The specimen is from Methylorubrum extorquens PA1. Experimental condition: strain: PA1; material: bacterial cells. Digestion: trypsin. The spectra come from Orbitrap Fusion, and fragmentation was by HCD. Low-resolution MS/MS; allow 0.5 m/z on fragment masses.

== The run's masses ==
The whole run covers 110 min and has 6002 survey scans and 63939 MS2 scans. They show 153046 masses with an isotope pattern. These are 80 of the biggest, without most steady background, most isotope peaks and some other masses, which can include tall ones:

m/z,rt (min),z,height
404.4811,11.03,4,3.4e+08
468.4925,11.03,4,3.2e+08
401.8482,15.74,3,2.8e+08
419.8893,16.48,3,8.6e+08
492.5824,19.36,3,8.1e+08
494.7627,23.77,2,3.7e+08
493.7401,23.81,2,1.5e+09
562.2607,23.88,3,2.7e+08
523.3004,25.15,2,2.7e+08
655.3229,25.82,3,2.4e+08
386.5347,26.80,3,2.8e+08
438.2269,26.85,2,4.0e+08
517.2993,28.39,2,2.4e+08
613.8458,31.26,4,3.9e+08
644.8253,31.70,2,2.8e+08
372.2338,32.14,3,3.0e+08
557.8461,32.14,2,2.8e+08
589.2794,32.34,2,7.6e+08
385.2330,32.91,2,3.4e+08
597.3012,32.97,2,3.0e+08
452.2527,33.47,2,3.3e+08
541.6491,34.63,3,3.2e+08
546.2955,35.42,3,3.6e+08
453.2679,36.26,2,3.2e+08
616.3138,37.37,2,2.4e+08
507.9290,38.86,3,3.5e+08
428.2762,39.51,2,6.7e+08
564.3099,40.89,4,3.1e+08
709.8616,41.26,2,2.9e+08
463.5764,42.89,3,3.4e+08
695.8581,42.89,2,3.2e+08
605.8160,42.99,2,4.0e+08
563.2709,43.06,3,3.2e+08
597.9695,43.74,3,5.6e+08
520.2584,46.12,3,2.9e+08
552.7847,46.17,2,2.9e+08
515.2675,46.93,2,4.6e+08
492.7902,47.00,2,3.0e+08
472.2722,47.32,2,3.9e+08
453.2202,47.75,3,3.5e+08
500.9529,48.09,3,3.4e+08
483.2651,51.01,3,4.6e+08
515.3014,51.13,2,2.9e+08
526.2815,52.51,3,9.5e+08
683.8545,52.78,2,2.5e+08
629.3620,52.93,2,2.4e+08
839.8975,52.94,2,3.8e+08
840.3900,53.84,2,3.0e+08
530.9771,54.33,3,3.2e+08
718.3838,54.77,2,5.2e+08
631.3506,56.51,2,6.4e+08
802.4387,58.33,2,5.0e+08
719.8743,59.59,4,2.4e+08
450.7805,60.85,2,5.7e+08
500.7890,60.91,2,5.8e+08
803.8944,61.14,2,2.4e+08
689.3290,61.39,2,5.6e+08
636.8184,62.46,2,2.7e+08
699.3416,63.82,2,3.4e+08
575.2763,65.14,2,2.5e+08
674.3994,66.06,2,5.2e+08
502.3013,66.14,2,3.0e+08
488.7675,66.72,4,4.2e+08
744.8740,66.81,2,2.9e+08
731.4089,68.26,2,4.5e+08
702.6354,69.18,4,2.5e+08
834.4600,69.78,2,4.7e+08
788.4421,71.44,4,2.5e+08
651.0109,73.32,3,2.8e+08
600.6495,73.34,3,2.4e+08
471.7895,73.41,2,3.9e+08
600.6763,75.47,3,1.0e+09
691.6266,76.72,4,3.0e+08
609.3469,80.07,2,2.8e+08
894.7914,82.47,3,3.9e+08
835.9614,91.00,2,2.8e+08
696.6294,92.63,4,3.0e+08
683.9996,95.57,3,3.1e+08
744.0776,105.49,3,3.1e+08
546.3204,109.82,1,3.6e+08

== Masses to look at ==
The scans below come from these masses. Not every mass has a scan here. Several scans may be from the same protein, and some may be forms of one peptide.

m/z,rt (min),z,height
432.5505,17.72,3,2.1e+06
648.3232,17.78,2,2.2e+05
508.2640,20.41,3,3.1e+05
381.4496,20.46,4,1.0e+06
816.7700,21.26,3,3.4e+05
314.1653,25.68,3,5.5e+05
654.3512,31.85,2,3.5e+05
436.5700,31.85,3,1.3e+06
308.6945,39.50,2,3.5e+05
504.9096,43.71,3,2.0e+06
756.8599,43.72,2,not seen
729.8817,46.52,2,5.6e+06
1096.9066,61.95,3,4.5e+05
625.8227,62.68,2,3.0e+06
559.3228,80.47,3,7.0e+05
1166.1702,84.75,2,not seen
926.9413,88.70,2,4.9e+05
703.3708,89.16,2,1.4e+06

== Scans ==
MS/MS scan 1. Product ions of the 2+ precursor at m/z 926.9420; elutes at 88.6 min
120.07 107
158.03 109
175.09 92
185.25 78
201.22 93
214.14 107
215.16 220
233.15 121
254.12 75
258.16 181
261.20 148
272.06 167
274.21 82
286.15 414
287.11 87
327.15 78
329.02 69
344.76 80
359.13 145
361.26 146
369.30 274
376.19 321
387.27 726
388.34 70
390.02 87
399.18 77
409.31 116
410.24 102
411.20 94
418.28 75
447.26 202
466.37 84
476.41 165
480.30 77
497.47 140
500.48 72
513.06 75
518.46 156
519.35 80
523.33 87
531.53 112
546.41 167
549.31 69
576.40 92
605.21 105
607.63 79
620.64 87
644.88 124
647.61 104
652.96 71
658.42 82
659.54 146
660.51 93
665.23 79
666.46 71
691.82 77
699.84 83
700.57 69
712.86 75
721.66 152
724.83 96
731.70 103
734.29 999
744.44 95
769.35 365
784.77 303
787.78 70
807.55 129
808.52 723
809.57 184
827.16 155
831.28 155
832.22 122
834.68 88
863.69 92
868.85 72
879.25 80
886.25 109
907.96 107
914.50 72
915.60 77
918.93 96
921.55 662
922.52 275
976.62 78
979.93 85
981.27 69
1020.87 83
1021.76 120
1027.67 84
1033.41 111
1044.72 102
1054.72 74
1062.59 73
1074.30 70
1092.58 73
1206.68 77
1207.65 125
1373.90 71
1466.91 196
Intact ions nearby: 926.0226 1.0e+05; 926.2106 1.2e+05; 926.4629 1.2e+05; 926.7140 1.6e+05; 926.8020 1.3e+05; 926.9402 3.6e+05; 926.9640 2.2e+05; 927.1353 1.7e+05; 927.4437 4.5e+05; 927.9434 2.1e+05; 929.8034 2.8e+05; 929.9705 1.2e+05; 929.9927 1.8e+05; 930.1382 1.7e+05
Fragment annotation:
ion	m/z
y1	175.09
y2	274.21
y3	361.26
y4	476.41
y5	607.63
y6	721.66
y7	808.52
y8	921.55
y9	1020.87
y10²⁺	546.41
y11	1206.68
y13	1466.91
y13²⁺	734.29
y14²⁺	784.77
b3	286.15
b4	387.27
b6	647.61
b4-H2O	369.30
b5-H2O	466.37
b7-H2O	744.44
b9-H2O	914.50
b10-H2O	1027.67
a3	258.16
b4 iso1	388.34
y7 iso1	809.57
y8 iso1	922.52
Top candidate: DGITPYDAVISNMDSVR (0.99)
Source protein: Phytoene desaturase (Phytoene dehydrogenase) (ctrI, A0A2N9ANX6, Methylorubrum extorquens)

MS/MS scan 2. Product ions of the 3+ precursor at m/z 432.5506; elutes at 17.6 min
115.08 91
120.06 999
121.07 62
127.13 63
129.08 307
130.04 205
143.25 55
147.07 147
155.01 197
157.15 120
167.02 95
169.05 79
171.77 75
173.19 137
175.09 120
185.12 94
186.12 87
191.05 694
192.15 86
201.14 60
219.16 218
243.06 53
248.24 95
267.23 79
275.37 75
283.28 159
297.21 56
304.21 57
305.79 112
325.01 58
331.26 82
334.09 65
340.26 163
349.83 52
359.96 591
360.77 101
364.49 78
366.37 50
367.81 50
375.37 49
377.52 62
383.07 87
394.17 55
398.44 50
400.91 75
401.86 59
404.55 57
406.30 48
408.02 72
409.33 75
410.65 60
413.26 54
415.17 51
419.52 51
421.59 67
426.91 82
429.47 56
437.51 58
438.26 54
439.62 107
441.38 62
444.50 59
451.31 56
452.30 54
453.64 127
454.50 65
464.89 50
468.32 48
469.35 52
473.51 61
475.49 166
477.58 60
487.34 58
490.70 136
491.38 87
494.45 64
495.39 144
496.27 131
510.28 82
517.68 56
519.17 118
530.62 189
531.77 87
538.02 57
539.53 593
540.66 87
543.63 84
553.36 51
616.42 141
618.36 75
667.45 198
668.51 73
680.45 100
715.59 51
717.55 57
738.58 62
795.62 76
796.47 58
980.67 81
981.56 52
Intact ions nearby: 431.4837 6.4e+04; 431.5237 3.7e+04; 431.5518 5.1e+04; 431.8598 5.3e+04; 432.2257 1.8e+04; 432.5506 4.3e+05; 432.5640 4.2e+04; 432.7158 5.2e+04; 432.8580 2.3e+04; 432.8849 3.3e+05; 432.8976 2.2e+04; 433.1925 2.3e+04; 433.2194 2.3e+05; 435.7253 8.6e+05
Fragment annotation:
ion	m/z
y1	147.07
y2	275.37
y4	495.39
y4²⁺	248.24
y5²⁺	305.79
y6	667.45
y7	738.58
y8²⁺	398.44
y10	980.67
y10²⁺	490.70
y11²⁺	539.53
y11³⁺	359.96
b2	219.16
y1-H2O	129.08
b2-H2O	201.14
a2	191.05
prec-H2O³⁺	426.91
imm F	120.06
y6 iso1	668.51
y10 iso1	981.56
Top candidate: FAPGQGAGDGYKK (0.99)
Source protein: Phytoene desaturase (Phytoene dehydrogenase) (ctrI, A0A2N9ANX6, Methylorubrum extorquens)

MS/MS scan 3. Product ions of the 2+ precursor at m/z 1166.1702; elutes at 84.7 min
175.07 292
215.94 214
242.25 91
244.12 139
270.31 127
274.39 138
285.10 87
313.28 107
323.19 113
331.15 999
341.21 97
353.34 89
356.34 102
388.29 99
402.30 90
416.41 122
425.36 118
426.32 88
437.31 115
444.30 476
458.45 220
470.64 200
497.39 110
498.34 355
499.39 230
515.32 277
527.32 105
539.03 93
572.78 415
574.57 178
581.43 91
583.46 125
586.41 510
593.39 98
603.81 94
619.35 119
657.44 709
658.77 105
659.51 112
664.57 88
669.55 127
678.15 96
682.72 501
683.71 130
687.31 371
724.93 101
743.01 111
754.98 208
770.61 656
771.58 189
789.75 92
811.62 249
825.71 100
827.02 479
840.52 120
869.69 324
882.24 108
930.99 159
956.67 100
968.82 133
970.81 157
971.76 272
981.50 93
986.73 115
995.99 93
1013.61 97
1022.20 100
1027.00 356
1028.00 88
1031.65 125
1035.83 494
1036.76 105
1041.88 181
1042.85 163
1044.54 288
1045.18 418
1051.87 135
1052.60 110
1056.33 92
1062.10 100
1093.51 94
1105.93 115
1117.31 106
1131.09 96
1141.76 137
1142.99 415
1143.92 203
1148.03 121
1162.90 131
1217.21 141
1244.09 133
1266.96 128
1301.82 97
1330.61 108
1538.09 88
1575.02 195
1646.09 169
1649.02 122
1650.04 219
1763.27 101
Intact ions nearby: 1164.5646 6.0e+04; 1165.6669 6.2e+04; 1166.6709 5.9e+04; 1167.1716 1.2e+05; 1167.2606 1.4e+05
Fragment annotation: none
Top candidate: not identified

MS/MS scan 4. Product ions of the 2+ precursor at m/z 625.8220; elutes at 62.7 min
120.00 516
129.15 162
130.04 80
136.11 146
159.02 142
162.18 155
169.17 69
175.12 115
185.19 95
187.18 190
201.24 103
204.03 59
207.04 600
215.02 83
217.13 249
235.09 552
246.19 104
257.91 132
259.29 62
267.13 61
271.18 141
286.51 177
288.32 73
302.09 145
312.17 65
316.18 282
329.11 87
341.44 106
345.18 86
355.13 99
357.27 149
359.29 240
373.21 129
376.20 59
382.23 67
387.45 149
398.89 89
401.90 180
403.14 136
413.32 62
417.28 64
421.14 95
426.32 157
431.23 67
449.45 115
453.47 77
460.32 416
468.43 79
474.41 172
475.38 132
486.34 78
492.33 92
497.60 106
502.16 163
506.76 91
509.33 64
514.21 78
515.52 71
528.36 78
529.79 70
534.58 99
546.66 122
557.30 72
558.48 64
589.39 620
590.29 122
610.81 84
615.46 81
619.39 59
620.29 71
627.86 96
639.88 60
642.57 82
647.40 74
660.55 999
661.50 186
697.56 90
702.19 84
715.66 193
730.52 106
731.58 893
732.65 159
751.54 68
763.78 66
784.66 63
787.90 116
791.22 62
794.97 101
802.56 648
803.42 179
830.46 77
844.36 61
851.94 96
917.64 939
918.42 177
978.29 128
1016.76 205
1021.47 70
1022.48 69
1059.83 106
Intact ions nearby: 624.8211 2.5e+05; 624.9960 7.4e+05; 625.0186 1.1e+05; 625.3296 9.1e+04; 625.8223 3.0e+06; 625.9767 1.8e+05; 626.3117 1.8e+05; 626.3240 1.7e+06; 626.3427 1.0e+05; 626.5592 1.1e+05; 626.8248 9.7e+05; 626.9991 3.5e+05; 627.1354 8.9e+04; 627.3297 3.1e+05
Fragment annotation:
ion	m/z
y1	175.12
y2	246.19
y3	359.29
y4	460.32
y5	589.39
y6	660.55
y7	731.58
y8	802.56
y8²⁺	401.90
y9	917.64
y10	1016.76
b2	235.09
b4	449.45
y8-H2O	784.66
b2-H2O	217.13
b3-H2O	316.18
b4-H2O	431.23
a2	207.04
a5	492.33
y5 iso1	590.29
y6 iso1	661.50
y7 iso1	732.65
y8 iso1	803.42
Top candidate: FSVDAAAETLAR (0.99)
Source protein: Riboflavin synthase (ribE, A0A1P8QSA8, Methylorubrum extorquens)

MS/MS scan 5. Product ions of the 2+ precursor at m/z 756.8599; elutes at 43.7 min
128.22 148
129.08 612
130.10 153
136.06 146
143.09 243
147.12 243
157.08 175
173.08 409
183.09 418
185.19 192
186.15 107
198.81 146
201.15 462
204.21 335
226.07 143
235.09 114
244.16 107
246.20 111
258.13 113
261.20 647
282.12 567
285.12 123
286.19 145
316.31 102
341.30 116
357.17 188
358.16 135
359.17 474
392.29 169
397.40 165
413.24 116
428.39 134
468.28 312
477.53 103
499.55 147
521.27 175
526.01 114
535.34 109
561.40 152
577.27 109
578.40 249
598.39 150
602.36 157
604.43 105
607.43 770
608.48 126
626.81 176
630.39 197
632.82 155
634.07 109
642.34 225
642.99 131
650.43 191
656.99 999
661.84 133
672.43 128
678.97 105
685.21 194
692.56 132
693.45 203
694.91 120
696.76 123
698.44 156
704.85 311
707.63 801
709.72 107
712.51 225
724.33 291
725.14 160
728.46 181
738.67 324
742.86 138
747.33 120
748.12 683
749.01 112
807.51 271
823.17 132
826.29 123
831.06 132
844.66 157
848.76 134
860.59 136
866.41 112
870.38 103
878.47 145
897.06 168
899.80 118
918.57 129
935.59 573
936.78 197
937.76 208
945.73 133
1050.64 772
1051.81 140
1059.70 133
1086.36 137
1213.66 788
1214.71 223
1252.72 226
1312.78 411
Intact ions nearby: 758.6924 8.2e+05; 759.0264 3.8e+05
Fragment annotation:
ion	m/z
y1	147.12
y2	204.21
y3	261.20
y4	392.29
y6	693.45
y7	807.51
y8	935.59
y9	1050.64
y9²⁺	526.01
y10	1213.66
y10²⁺	607.43
y11	1312.78
y11²⁺	656.99
y12²⁺	707.63
b2	201.15
b10	1252.72
y8²⁺ or b8²⁺	468.28
y5 or b5	578.40
b8-NH3 or y8-NH3	918.57
prec-H2O²⁺	748.12
imm Y	136.06
y8 iso1	936.78
y9 iso1	1051.81
y10 iso1	1214.71
Top candidate: VTVYDKNDWMGGK (0.99)
Source protein: Phytoene desaturase (Phytoene dehydrogenase) (ctrI, A0A2N9ANX6, Methylorubrum extorquens)

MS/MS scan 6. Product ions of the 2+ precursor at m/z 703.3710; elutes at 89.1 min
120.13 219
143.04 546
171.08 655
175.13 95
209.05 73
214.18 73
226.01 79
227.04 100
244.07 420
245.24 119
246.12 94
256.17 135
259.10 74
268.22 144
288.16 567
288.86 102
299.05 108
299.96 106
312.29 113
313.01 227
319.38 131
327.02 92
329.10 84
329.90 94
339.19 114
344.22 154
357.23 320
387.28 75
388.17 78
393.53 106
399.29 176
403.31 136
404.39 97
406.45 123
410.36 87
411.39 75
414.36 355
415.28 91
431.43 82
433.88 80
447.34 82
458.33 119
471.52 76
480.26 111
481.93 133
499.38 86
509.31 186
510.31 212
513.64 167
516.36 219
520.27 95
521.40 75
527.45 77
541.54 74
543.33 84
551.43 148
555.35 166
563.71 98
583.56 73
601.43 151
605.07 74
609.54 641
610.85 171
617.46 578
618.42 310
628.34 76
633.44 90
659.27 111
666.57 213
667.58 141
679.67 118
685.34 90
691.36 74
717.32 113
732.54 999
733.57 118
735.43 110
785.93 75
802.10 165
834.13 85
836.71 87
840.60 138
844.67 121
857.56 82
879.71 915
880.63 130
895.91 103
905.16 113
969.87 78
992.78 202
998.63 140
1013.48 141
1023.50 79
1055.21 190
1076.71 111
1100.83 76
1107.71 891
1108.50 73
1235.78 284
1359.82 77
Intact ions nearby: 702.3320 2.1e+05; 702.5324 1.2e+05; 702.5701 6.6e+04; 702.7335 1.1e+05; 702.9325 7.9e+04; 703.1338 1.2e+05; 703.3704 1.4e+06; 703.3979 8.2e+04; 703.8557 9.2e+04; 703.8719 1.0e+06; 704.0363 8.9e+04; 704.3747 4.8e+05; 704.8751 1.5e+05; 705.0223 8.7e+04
Fragment annotation:
ion	m/z
y1	175.13
y2	288.16
y3	403.31
y4	516.36
y5	617.46
y6	732.54
y7	879.71
y8	992.78
y9	1107.71
y10	1235.78
b2	171.08
b4	414.36
b5	527.45
y10-H2O²⁺	609.54
b5-H2O	509.31
b5-NH3	510.31
b10-H2O	1100.83
a2	143.04
a5 or y4-NH3	499.38
imm F	120.13
b4 iso1	415.28
y5 iso1	618.42
y6 iso1	733.57
y7 iso1	880.63
Top candidate: AVQDLFDTIDLR (0.99)
Source protein: Phytoene desaturase (Phytoene dehydrogenase) (ctrI, A0A2N9ANX6, Methylorubrum extorquens)

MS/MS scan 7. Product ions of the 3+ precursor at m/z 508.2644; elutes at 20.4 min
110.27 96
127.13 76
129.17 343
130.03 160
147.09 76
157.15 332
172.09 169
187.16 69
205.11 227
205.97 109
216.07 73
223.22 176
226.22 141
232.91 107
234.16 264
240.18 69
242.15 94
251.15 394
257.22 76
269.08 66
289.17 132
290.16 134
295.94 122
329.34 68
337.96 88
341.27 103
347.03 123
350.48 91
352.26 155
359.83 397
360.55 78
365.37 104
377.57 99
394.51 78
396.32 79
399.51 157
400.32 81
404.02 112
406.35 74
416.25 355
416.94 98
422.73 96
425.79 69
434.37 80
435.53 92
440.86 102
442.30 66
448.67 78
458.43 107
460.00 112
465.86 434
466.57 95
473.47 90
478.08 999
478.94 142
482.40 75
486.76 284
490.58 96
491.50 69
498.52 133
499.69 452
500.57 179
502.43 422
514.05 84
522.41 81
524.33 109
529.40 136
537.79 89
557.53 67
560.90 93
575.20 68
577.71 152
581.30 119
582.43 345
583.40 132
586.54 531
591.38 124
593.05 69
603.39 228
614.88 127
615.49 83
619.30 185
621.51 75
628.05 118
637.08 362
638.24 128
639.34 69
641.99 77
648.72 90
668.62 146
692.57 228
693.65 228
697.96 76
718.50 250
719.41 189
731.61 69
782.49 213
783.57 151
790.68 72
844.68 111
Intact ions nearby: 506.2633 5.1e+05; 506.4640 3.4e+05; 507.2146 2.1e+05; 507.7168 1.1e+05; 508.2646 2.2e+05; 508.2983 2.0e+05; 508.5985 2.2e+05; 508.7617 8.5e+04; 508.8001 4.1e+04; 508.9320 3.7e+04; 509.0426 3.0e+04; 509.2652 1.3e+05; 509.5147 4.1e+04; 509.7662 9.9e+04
Fragment annotation:
ion	m/z
y1	147.09
y4	581.30
y5	718.50
y5²⁺	359.83
y6²⁺	416.25
y8²⁺	537.79
y9²⁺	586.54
y10²⁺	637.08
y11²⁺	693.65
b2	251.15
b3	352.26
b6²⁺	347.03
y1-H2O	129.17
a2	223.22
prec-H2O³⁺	502.43
Top candidate: HLTPQDIHDRYK (0.99)
Source protein: Phytoene desaturase (Phytoene dehydrogenase) (ctrI, A0A2N9ANX6, Methylorubrum extorquens)

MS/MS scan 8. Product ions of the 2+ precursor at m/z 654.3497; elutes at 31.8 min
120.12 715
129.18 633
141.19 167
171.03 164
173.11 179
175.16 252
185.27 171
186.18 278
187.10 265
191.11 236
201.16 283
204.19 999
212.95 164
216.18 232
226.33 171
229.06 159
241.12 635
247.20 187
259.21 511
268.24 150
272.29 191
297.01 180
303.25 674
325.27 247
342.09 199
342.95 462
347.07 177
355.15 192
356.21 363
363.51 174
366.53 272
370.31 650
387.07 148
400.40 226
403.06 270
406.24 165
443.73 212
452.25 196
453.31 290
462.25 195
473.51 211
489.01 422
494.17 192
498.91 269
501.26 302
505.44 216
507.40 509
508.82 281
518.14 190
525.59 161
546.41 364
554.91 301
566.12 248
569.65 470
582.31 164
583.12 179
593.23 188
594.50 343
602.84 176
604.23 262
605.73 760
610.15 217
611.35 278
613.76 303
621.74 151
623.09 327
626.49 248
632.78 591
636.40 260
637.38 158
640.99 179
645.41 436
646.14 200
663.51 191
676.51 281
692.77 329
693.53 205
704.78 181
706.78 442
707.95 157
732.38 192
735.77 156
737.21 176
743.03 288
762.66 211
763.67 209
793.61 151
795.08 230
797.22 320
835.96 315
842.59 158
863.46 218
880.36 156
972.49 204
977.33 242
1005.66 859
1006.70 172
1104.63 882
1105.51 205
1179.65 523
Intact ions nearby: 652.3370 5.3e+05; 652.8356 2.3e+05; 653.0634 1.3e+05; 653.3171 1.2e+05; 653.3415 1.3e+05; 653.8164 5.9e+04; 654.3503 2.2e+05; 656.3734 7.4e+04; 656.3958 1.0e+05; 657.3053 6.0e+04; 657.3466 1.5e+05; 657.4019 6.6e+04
Fragment annotation:
ion	m/z
y2	204.19
y3	303.25
y6	546.41
b5	663.51
b9	1005.66
b10	1104.63
y1-H2O	129.18
y2-H2O	186.18
b2-H2O	247.20
b9 iso1	1006.70
b10 iso1	1105.51
Top candidate: TYRELVGGEVGK (0.95)
Source protein: Phytoene desaturase (Phytoene dehydrogenase) (ctrI, A0A2N9ANX6, Methylorubrum extorquens)

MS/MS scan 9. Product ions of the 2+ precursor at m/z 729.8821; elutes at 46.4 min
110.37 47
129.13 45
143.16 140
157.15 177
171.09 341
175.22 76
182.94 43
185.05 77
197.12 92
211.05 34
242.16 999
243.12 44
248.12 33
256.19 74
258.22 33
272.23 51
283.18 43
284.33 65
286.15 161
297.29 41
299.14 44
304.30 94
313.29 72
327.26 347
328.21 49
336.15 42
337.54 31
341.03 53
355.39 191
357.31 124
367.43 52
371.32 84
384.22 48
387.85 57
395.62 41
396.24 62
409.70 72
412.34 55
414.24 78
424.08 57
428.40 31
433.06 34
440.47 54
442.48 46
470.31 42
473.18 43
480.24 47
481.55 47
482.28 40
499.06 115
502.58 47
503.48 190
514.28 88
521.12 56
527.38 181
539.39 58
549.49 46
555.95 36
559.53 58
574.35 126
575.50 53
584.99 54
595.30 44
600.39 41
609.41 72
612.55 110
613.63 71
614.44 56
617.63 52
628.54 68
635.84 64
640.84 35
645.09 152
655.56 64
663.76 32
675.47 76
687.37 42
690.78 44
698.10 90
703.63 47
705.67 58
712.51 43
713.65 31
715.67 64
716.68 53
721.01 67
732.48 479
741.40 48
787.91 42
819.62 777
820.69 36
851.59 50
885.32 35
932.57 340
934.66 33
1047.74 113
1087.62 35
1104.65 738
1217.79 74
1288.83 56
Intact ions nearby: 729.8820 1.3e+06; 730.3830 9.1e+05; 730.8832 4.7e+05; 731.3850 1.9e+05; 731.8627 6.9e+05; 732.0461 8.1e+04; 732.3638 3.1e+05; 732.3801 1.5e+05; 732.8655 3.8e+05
Fragment annotation: none
Top candidate: no peptide assigned

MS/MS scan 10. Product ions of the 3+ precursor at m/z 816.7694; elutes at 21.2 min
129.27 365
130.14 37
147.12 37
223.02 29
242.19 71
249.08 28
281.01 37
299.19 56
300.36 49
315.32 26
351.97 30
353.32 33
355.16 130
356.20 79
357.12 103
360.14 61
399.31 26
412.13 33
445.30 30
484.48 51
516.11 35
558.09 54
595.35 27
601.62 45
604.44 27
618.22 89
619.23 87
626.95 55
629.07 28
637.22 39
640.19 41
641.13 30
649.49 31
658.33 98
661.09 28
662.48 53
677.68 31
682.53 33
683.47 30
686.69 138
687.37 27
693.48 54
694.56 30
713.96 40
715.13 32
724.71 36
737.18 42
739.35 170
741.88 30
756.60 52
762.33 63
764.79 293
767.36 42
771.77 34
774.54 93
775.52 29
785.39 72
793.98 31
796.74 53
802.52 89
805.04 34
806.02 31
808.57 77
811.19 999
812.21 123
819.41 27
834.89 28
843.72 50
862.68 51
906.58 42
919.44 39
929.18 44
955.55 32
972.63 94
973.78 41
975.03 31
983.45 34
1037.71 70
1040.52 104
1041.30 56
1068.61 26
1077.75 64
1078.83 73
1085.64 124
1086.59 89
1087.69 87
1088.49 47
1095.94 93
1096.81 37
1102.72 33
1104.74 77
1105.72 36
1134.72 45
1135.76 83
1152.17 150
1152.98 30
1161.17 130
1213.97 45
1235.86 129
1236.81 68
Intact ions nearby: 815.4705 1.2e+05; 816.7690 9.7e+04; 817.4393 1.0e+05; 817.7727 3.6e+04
Fragment annotation: none
Top candidate: no confident match

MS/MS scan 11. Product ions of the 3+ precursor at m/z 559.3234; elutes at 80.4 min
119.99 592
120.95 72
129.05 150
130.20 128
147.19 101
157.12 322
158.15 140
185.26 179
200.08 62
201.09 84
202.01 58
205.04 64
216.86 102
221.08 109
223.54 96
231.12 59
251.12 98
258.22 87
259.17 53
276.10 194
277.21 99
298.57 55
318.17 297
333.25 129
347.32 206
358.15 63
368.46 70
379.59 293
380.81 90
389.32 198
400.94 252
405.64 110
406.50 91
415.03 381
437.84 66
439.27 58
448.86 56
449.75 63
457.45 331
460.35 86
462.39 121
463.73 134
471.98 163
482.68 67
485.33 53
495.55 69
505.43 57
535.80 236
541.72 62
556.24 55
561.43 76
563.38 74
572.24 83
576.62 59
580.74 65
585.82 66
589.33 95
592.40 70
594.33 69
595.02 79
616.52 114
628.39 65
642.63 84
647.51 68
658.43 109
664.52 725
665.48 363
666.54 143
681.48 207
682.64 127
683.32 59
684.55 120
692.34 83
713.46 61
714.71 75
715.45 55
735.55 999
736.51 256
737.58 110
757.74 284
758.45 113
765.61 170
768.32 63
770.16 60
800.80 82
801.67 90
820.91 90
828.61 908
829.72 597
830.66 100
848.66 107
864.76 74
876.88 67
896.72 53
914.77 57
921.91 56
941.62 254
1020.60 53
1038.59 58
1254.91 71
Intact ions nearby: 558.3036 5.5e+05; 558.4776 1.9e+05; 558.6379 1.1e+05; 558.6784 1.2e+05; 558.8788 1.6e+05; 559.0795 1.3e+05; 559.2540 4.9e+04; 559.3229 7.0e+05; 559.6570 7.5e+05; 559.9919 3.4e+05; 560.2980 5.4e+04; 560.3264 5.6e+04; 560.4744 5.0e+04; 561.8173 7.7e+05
Fragment annotation:
ion	m/z
y1	147.19
y3	347.32
y4	460.35
y6	664.52
y7	735.55
y7²⁺	368.46
y8	848.66
y14²⁺	714.71
b7²⁺	379.59
b8	828.61
b8²⁺	415.03
b9	941.62
y2-H2O	258.22
y6-NH3	647.51
b9-H2O²⁺	462.39
a5	561.43
y7 iso1	736.51
b8 iso1	829.72
Top candidate: FTLRAPAALAGFIAEK (0.99)
Source protein: Riboflavin synthase (ribE, A0A1P8QSA8, Methylorubrum extorquens)

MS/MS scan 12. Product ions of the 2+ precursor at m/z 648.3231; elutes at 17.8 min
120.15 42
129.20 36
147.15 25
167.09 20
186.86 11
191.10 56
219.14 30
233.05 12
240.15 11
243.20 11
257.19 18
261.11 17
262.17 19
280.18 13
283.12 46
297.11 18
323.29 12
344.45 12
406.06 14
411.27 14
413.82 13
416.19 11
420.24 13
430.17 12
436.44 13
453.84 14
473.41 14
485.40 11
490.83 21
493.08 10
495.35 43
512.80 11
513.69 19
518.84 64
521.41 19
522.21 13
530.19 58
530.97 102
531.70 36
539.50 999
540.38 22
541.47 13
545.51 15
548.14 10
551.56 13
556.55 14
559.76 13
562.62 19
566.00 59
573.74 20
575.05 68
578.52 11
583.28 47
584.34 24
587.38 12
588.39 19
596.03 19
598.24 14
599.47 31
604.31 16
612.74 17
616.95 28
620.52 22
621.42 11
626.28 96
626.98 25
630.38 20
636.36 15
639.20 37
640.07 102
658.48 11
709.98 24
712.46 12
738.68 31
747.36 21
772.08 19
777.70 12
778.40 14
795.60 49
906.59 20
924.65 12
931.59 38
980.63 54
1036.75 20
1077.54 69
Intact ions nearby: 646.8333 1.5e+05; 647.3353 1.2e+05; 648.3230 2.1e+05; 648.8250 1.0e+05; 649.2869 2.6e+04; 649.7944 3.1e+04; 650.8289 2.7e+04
Same neutral mass as scan 2, in a different charge state and at about the same time. Shared peaks include scan 2's b2, y1, y4, y10, y10²⁺ and y11²⁺.
Fragment annotation:
ion	m/z
y1	147.15
y4	495.35
y8	795.60
y10	980.63
y10²⁺	490.83
y11	1077.54
y11²⁺	539.50
y12²⁺	575.05
b2	219.14
y1-H2O	129.20
y9-NH3	906.59
a2	191.10
Top candidate: FAPGQGAGDGYKK (0.98)
Source protein: Phytoene desaturase (Phytoene dehydrogenase) (ctrI, A0A2N9ANX6, Methylorubrum extorquens)

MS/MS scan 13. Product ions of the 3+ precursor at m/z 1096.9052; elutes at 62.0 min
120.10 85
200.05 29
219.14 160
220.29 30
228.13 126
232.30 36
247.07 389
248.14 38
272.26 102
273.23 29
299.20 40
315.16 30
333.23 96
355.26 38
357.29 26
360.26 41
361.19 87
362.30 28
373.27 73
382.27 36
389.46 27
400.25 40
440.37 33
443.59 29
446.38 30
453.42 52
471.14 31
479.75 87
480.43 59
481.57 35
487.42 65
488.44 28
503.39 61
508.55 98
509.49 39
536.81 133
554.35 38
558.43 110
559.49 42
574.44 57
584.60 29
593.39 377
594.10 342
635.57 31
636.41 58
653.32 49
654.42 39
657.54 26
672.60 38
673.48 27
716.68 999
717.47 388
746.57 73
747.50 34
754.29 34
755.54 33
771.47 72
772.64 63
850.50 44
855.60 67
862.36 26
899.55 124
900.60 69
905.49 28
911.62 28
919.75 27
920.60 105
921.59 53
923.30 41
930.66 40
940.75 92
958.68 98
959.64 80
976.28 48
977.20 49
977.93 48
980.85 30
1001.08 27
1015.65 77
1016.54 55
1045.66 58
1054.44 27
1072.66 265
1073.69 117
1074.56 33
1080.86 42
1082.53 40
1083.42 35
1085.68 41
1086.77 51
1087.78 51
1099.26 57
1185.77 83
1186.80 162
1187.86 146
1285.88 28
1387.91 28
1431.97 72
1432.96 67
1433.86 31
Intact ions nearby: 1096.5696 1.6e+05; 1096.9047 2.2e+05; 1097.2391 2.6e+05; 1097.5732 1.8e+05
Fragment annotation:
ion	m/z
b4	360.26
b8	716.68
b14	1186.80
b14²⁺	594.10
b22²⁺	958.68
b14 iso1	1187.86
Top candidate: SQGSSVAVVGSGLGGLASAC[Carbamidomethyl]VAAARGHRVTVYDK picked at isotope +1 (0.40)
Source protein: Phytoene desaturase (Phytoene dehydrogenase) (ctrI, A0A2N9ANX6, Methylorubrum extorquens), if the peptide is right

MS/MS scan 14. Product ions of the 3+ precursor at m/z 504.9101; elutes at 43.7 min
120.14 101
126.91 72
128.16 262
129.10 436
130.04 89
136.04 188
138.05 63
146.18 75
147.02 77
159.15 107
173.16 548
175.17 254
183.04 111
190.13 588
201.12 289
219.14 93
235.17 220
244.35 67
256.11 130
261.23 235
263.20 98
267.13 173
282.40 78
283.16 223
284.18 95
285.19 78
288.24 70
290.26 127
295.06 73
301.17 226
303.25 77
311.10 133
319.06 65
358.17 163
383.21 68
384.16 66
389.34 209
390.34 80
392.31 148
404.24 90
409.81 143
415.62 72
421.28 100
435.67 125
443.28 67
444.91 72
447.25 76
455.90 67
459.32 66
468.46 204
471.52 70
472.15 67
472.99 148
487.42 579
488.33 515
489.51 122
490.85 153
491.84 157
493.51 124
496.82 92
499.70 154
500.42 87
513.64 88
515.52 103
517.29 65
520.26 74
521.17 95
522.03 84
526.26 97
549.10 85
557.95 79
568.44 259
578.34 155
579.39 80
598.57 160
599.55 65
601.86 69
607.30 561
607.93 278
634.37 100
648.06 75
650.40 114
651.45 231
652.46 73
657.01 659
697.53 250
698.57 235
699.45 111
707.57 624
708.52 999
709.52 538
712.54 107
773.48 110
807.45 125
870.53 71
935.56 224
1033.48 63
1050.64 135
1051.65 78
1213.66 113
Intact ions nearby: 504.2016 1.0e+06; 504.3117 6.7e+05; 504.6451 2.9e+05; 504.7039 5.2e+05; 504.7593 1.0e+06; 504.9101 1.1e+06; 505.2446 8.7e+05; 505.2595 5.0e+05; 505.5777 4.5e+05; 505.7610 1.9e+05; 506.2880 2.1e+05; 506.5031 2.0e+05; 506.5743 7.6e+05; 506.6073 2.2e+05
The same neutral mass as scan 5, at another charge and at about the same time. The peaks in common include scan 5's y3, y4, y7, y9, y10, y10²⁺, y11²⁺ and y12²⁺.
Fragment annotation:
ion	m/z
y1	147.02
y3	261.23
y4	392.31
y7	807.45
y7²⁺	404.24
y9	1050.64
y10	1213.66
y10²⁺	607.30
y11²⁺	657.01
y12²⁺	707.57
y12³⁺	472.15
b2	201.12
y1-H2O	129.10
y9-NH3	1033.48
y11-H2O²⁺	648.06
b3-H2O	282.40
a2	173.16
y8²⁺ or b8²⁺	468.46
y5 or b5	578.34
y8 or b8	935.56
imm Y	136.04
imm W	159.15
y9 iso1	1051.65
Top candidate: VTVYDKNDWMGGK (0.99)
Source protein: Phytoene desaturase (Phytoene dehydrogenase) (ctrI, A0A2N9ANX6, Methylorubrum extorquens)

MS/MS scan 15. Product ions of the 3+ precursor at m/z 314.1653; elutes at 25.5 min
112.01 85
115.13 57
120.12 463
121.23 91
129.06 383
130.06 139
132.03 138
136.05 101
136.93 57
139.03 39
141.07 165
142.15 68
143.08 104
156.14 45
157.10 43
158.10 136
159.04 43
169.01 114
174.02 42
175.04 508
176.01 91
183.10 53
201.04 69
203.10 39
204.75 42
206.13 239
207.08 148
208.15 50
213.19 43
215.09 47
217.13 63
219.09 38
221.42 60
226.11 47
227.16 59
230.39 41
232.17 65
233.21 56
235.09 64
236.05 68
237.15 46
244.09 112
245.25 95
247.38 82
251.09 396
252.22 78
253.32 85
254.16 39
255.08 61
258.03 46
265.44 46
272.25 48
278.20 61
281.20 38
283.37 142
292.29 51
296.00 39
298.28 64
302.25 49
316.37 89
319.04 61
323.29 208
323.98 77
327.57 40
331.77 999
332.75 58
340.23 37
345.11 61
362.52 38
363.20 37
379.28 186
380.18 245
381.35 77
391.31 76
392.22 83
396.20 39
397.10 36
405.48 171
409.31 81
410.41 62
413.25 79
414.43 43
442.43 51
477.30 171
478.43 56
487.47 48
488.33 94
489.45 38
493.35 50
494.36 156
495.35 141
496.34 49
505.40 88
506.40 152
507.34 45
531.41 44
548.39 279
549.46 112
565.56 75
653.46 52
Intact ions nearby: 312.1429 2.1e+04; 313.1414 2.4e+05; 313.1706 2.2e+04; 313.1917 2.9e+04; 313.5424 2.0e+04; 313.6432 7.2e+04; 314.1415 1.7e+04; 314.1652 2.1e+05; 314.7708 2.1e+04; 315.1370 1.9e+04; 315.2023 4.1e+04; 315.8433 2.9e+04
Fragment annotation:
ion	m/z
y1	175.04
y3	494.36
y4²⁺	283.37
y5²⁺	331.77
y6²⁺	405.48
y1-NH3	158.10
y3-NH3	477.30
a2	251.09
imm F	120.12
imm Y	136.05
y3-NH3 iso1	478.43
Top candidate: MFPAYRR (0.75)
Source protein: Phytoene desaturase (Phytoene dehydrogenase) (ctrI, A0A2N9ANX6, Methylorubrum extorquens), if the peptide is right

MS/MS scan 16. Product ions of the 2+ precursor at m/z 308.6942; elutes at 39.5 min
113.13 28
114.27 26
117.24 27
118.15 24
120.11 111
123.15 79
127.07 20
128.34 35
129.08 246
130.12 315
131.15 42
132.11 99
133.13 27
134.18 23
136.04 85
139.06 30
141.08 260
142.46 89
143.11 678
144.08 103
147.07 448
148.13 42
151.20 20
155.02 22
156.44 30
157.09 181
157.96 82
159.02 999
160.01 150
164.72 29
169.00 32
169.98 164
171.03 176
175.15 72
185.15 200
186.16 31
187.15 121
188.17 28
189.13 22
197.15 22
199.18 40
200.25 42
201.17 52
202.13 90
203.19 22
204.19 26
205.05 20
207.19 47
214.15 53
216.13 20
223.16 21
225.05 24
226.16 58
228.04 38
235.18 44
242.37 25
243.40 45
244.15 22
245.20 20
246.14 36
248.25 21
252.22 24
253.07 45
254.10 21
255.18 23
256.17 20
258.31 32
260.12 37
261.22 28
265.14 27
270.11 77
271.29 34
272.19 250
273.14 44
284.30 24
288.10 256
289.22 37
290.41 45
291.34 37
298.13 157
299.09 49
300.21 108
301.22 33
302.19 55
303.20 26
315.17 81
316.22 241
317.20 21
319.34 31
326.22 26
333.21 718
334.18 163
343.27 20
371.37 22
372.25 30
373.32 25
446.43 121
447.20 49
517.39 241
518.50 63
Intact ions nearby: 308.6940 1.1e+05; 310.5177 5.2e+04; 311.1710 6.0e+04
Fragment annotation: none
Top candidate: no reliable match

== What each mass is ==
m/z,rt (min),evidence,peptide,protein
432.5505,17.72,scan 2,FAPGQGAGDGYKK,ctrI
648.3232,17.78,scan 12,FAPGQGAGDGYKK,ctrI
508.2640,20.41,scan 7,HLTPQDIHDRYK,ctrI
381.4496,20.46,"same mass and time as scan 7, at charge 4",HLTPQDIHDRYK,ctrI
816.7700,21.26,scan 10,no label,-
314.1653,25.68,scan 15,MFPAYRR (uncertain),"ctrI, if the peptide is right"
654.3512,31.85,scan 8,TYRELVGGEVGK,ctrI
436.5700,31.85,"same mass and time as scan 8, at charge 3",TYRELVGGEVGK,ctrI
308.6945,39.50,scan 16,no label,-
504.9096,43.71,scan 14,VTVYDKNDWMGGK,ctrI
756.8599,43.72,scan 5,VTVYDKNDWMGGK,ctrI
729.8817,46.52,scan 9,no label,-
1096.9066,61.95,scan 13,SQGSSVAVVGSGLGGLASAC[Carbamidomethyl]VAAARGHRVTVYDK picked at isotope +1 (only a guess),"ctrI, if the peptide is right"
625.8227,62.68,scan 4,FSVDAAAETLAR,ribE
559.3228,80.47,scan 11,FTLRAPAALAGFIAEK,ribE
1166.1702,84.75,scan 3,no label,-
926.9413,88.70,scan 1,DGITPYDAVISNMDSVR,ctrI
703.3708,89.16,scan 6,AVQDLFDTIDLR,ctrI

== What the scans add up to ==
- Scans 1, 2, 5, 6, 7, 8, 12 and 14: 6 peptides of Phytoene desaturase (Phytoene dehydrogenase) (ctrI, A0A2N9ANX6, Methylorubrum extorquens). These scans cover residues 30-42, 116-128, 148-159, 274-302 and 427-438 of its 512 residues. Scans 13 and 15 may belong here too.
- Scans 4 and 11: 2 peptides of Riboflavin synthase (ribE, A0A1P8QSA8, Methylorubrum extorquens). These scans cover residues 62-73 and 131-146 of its 212 residues.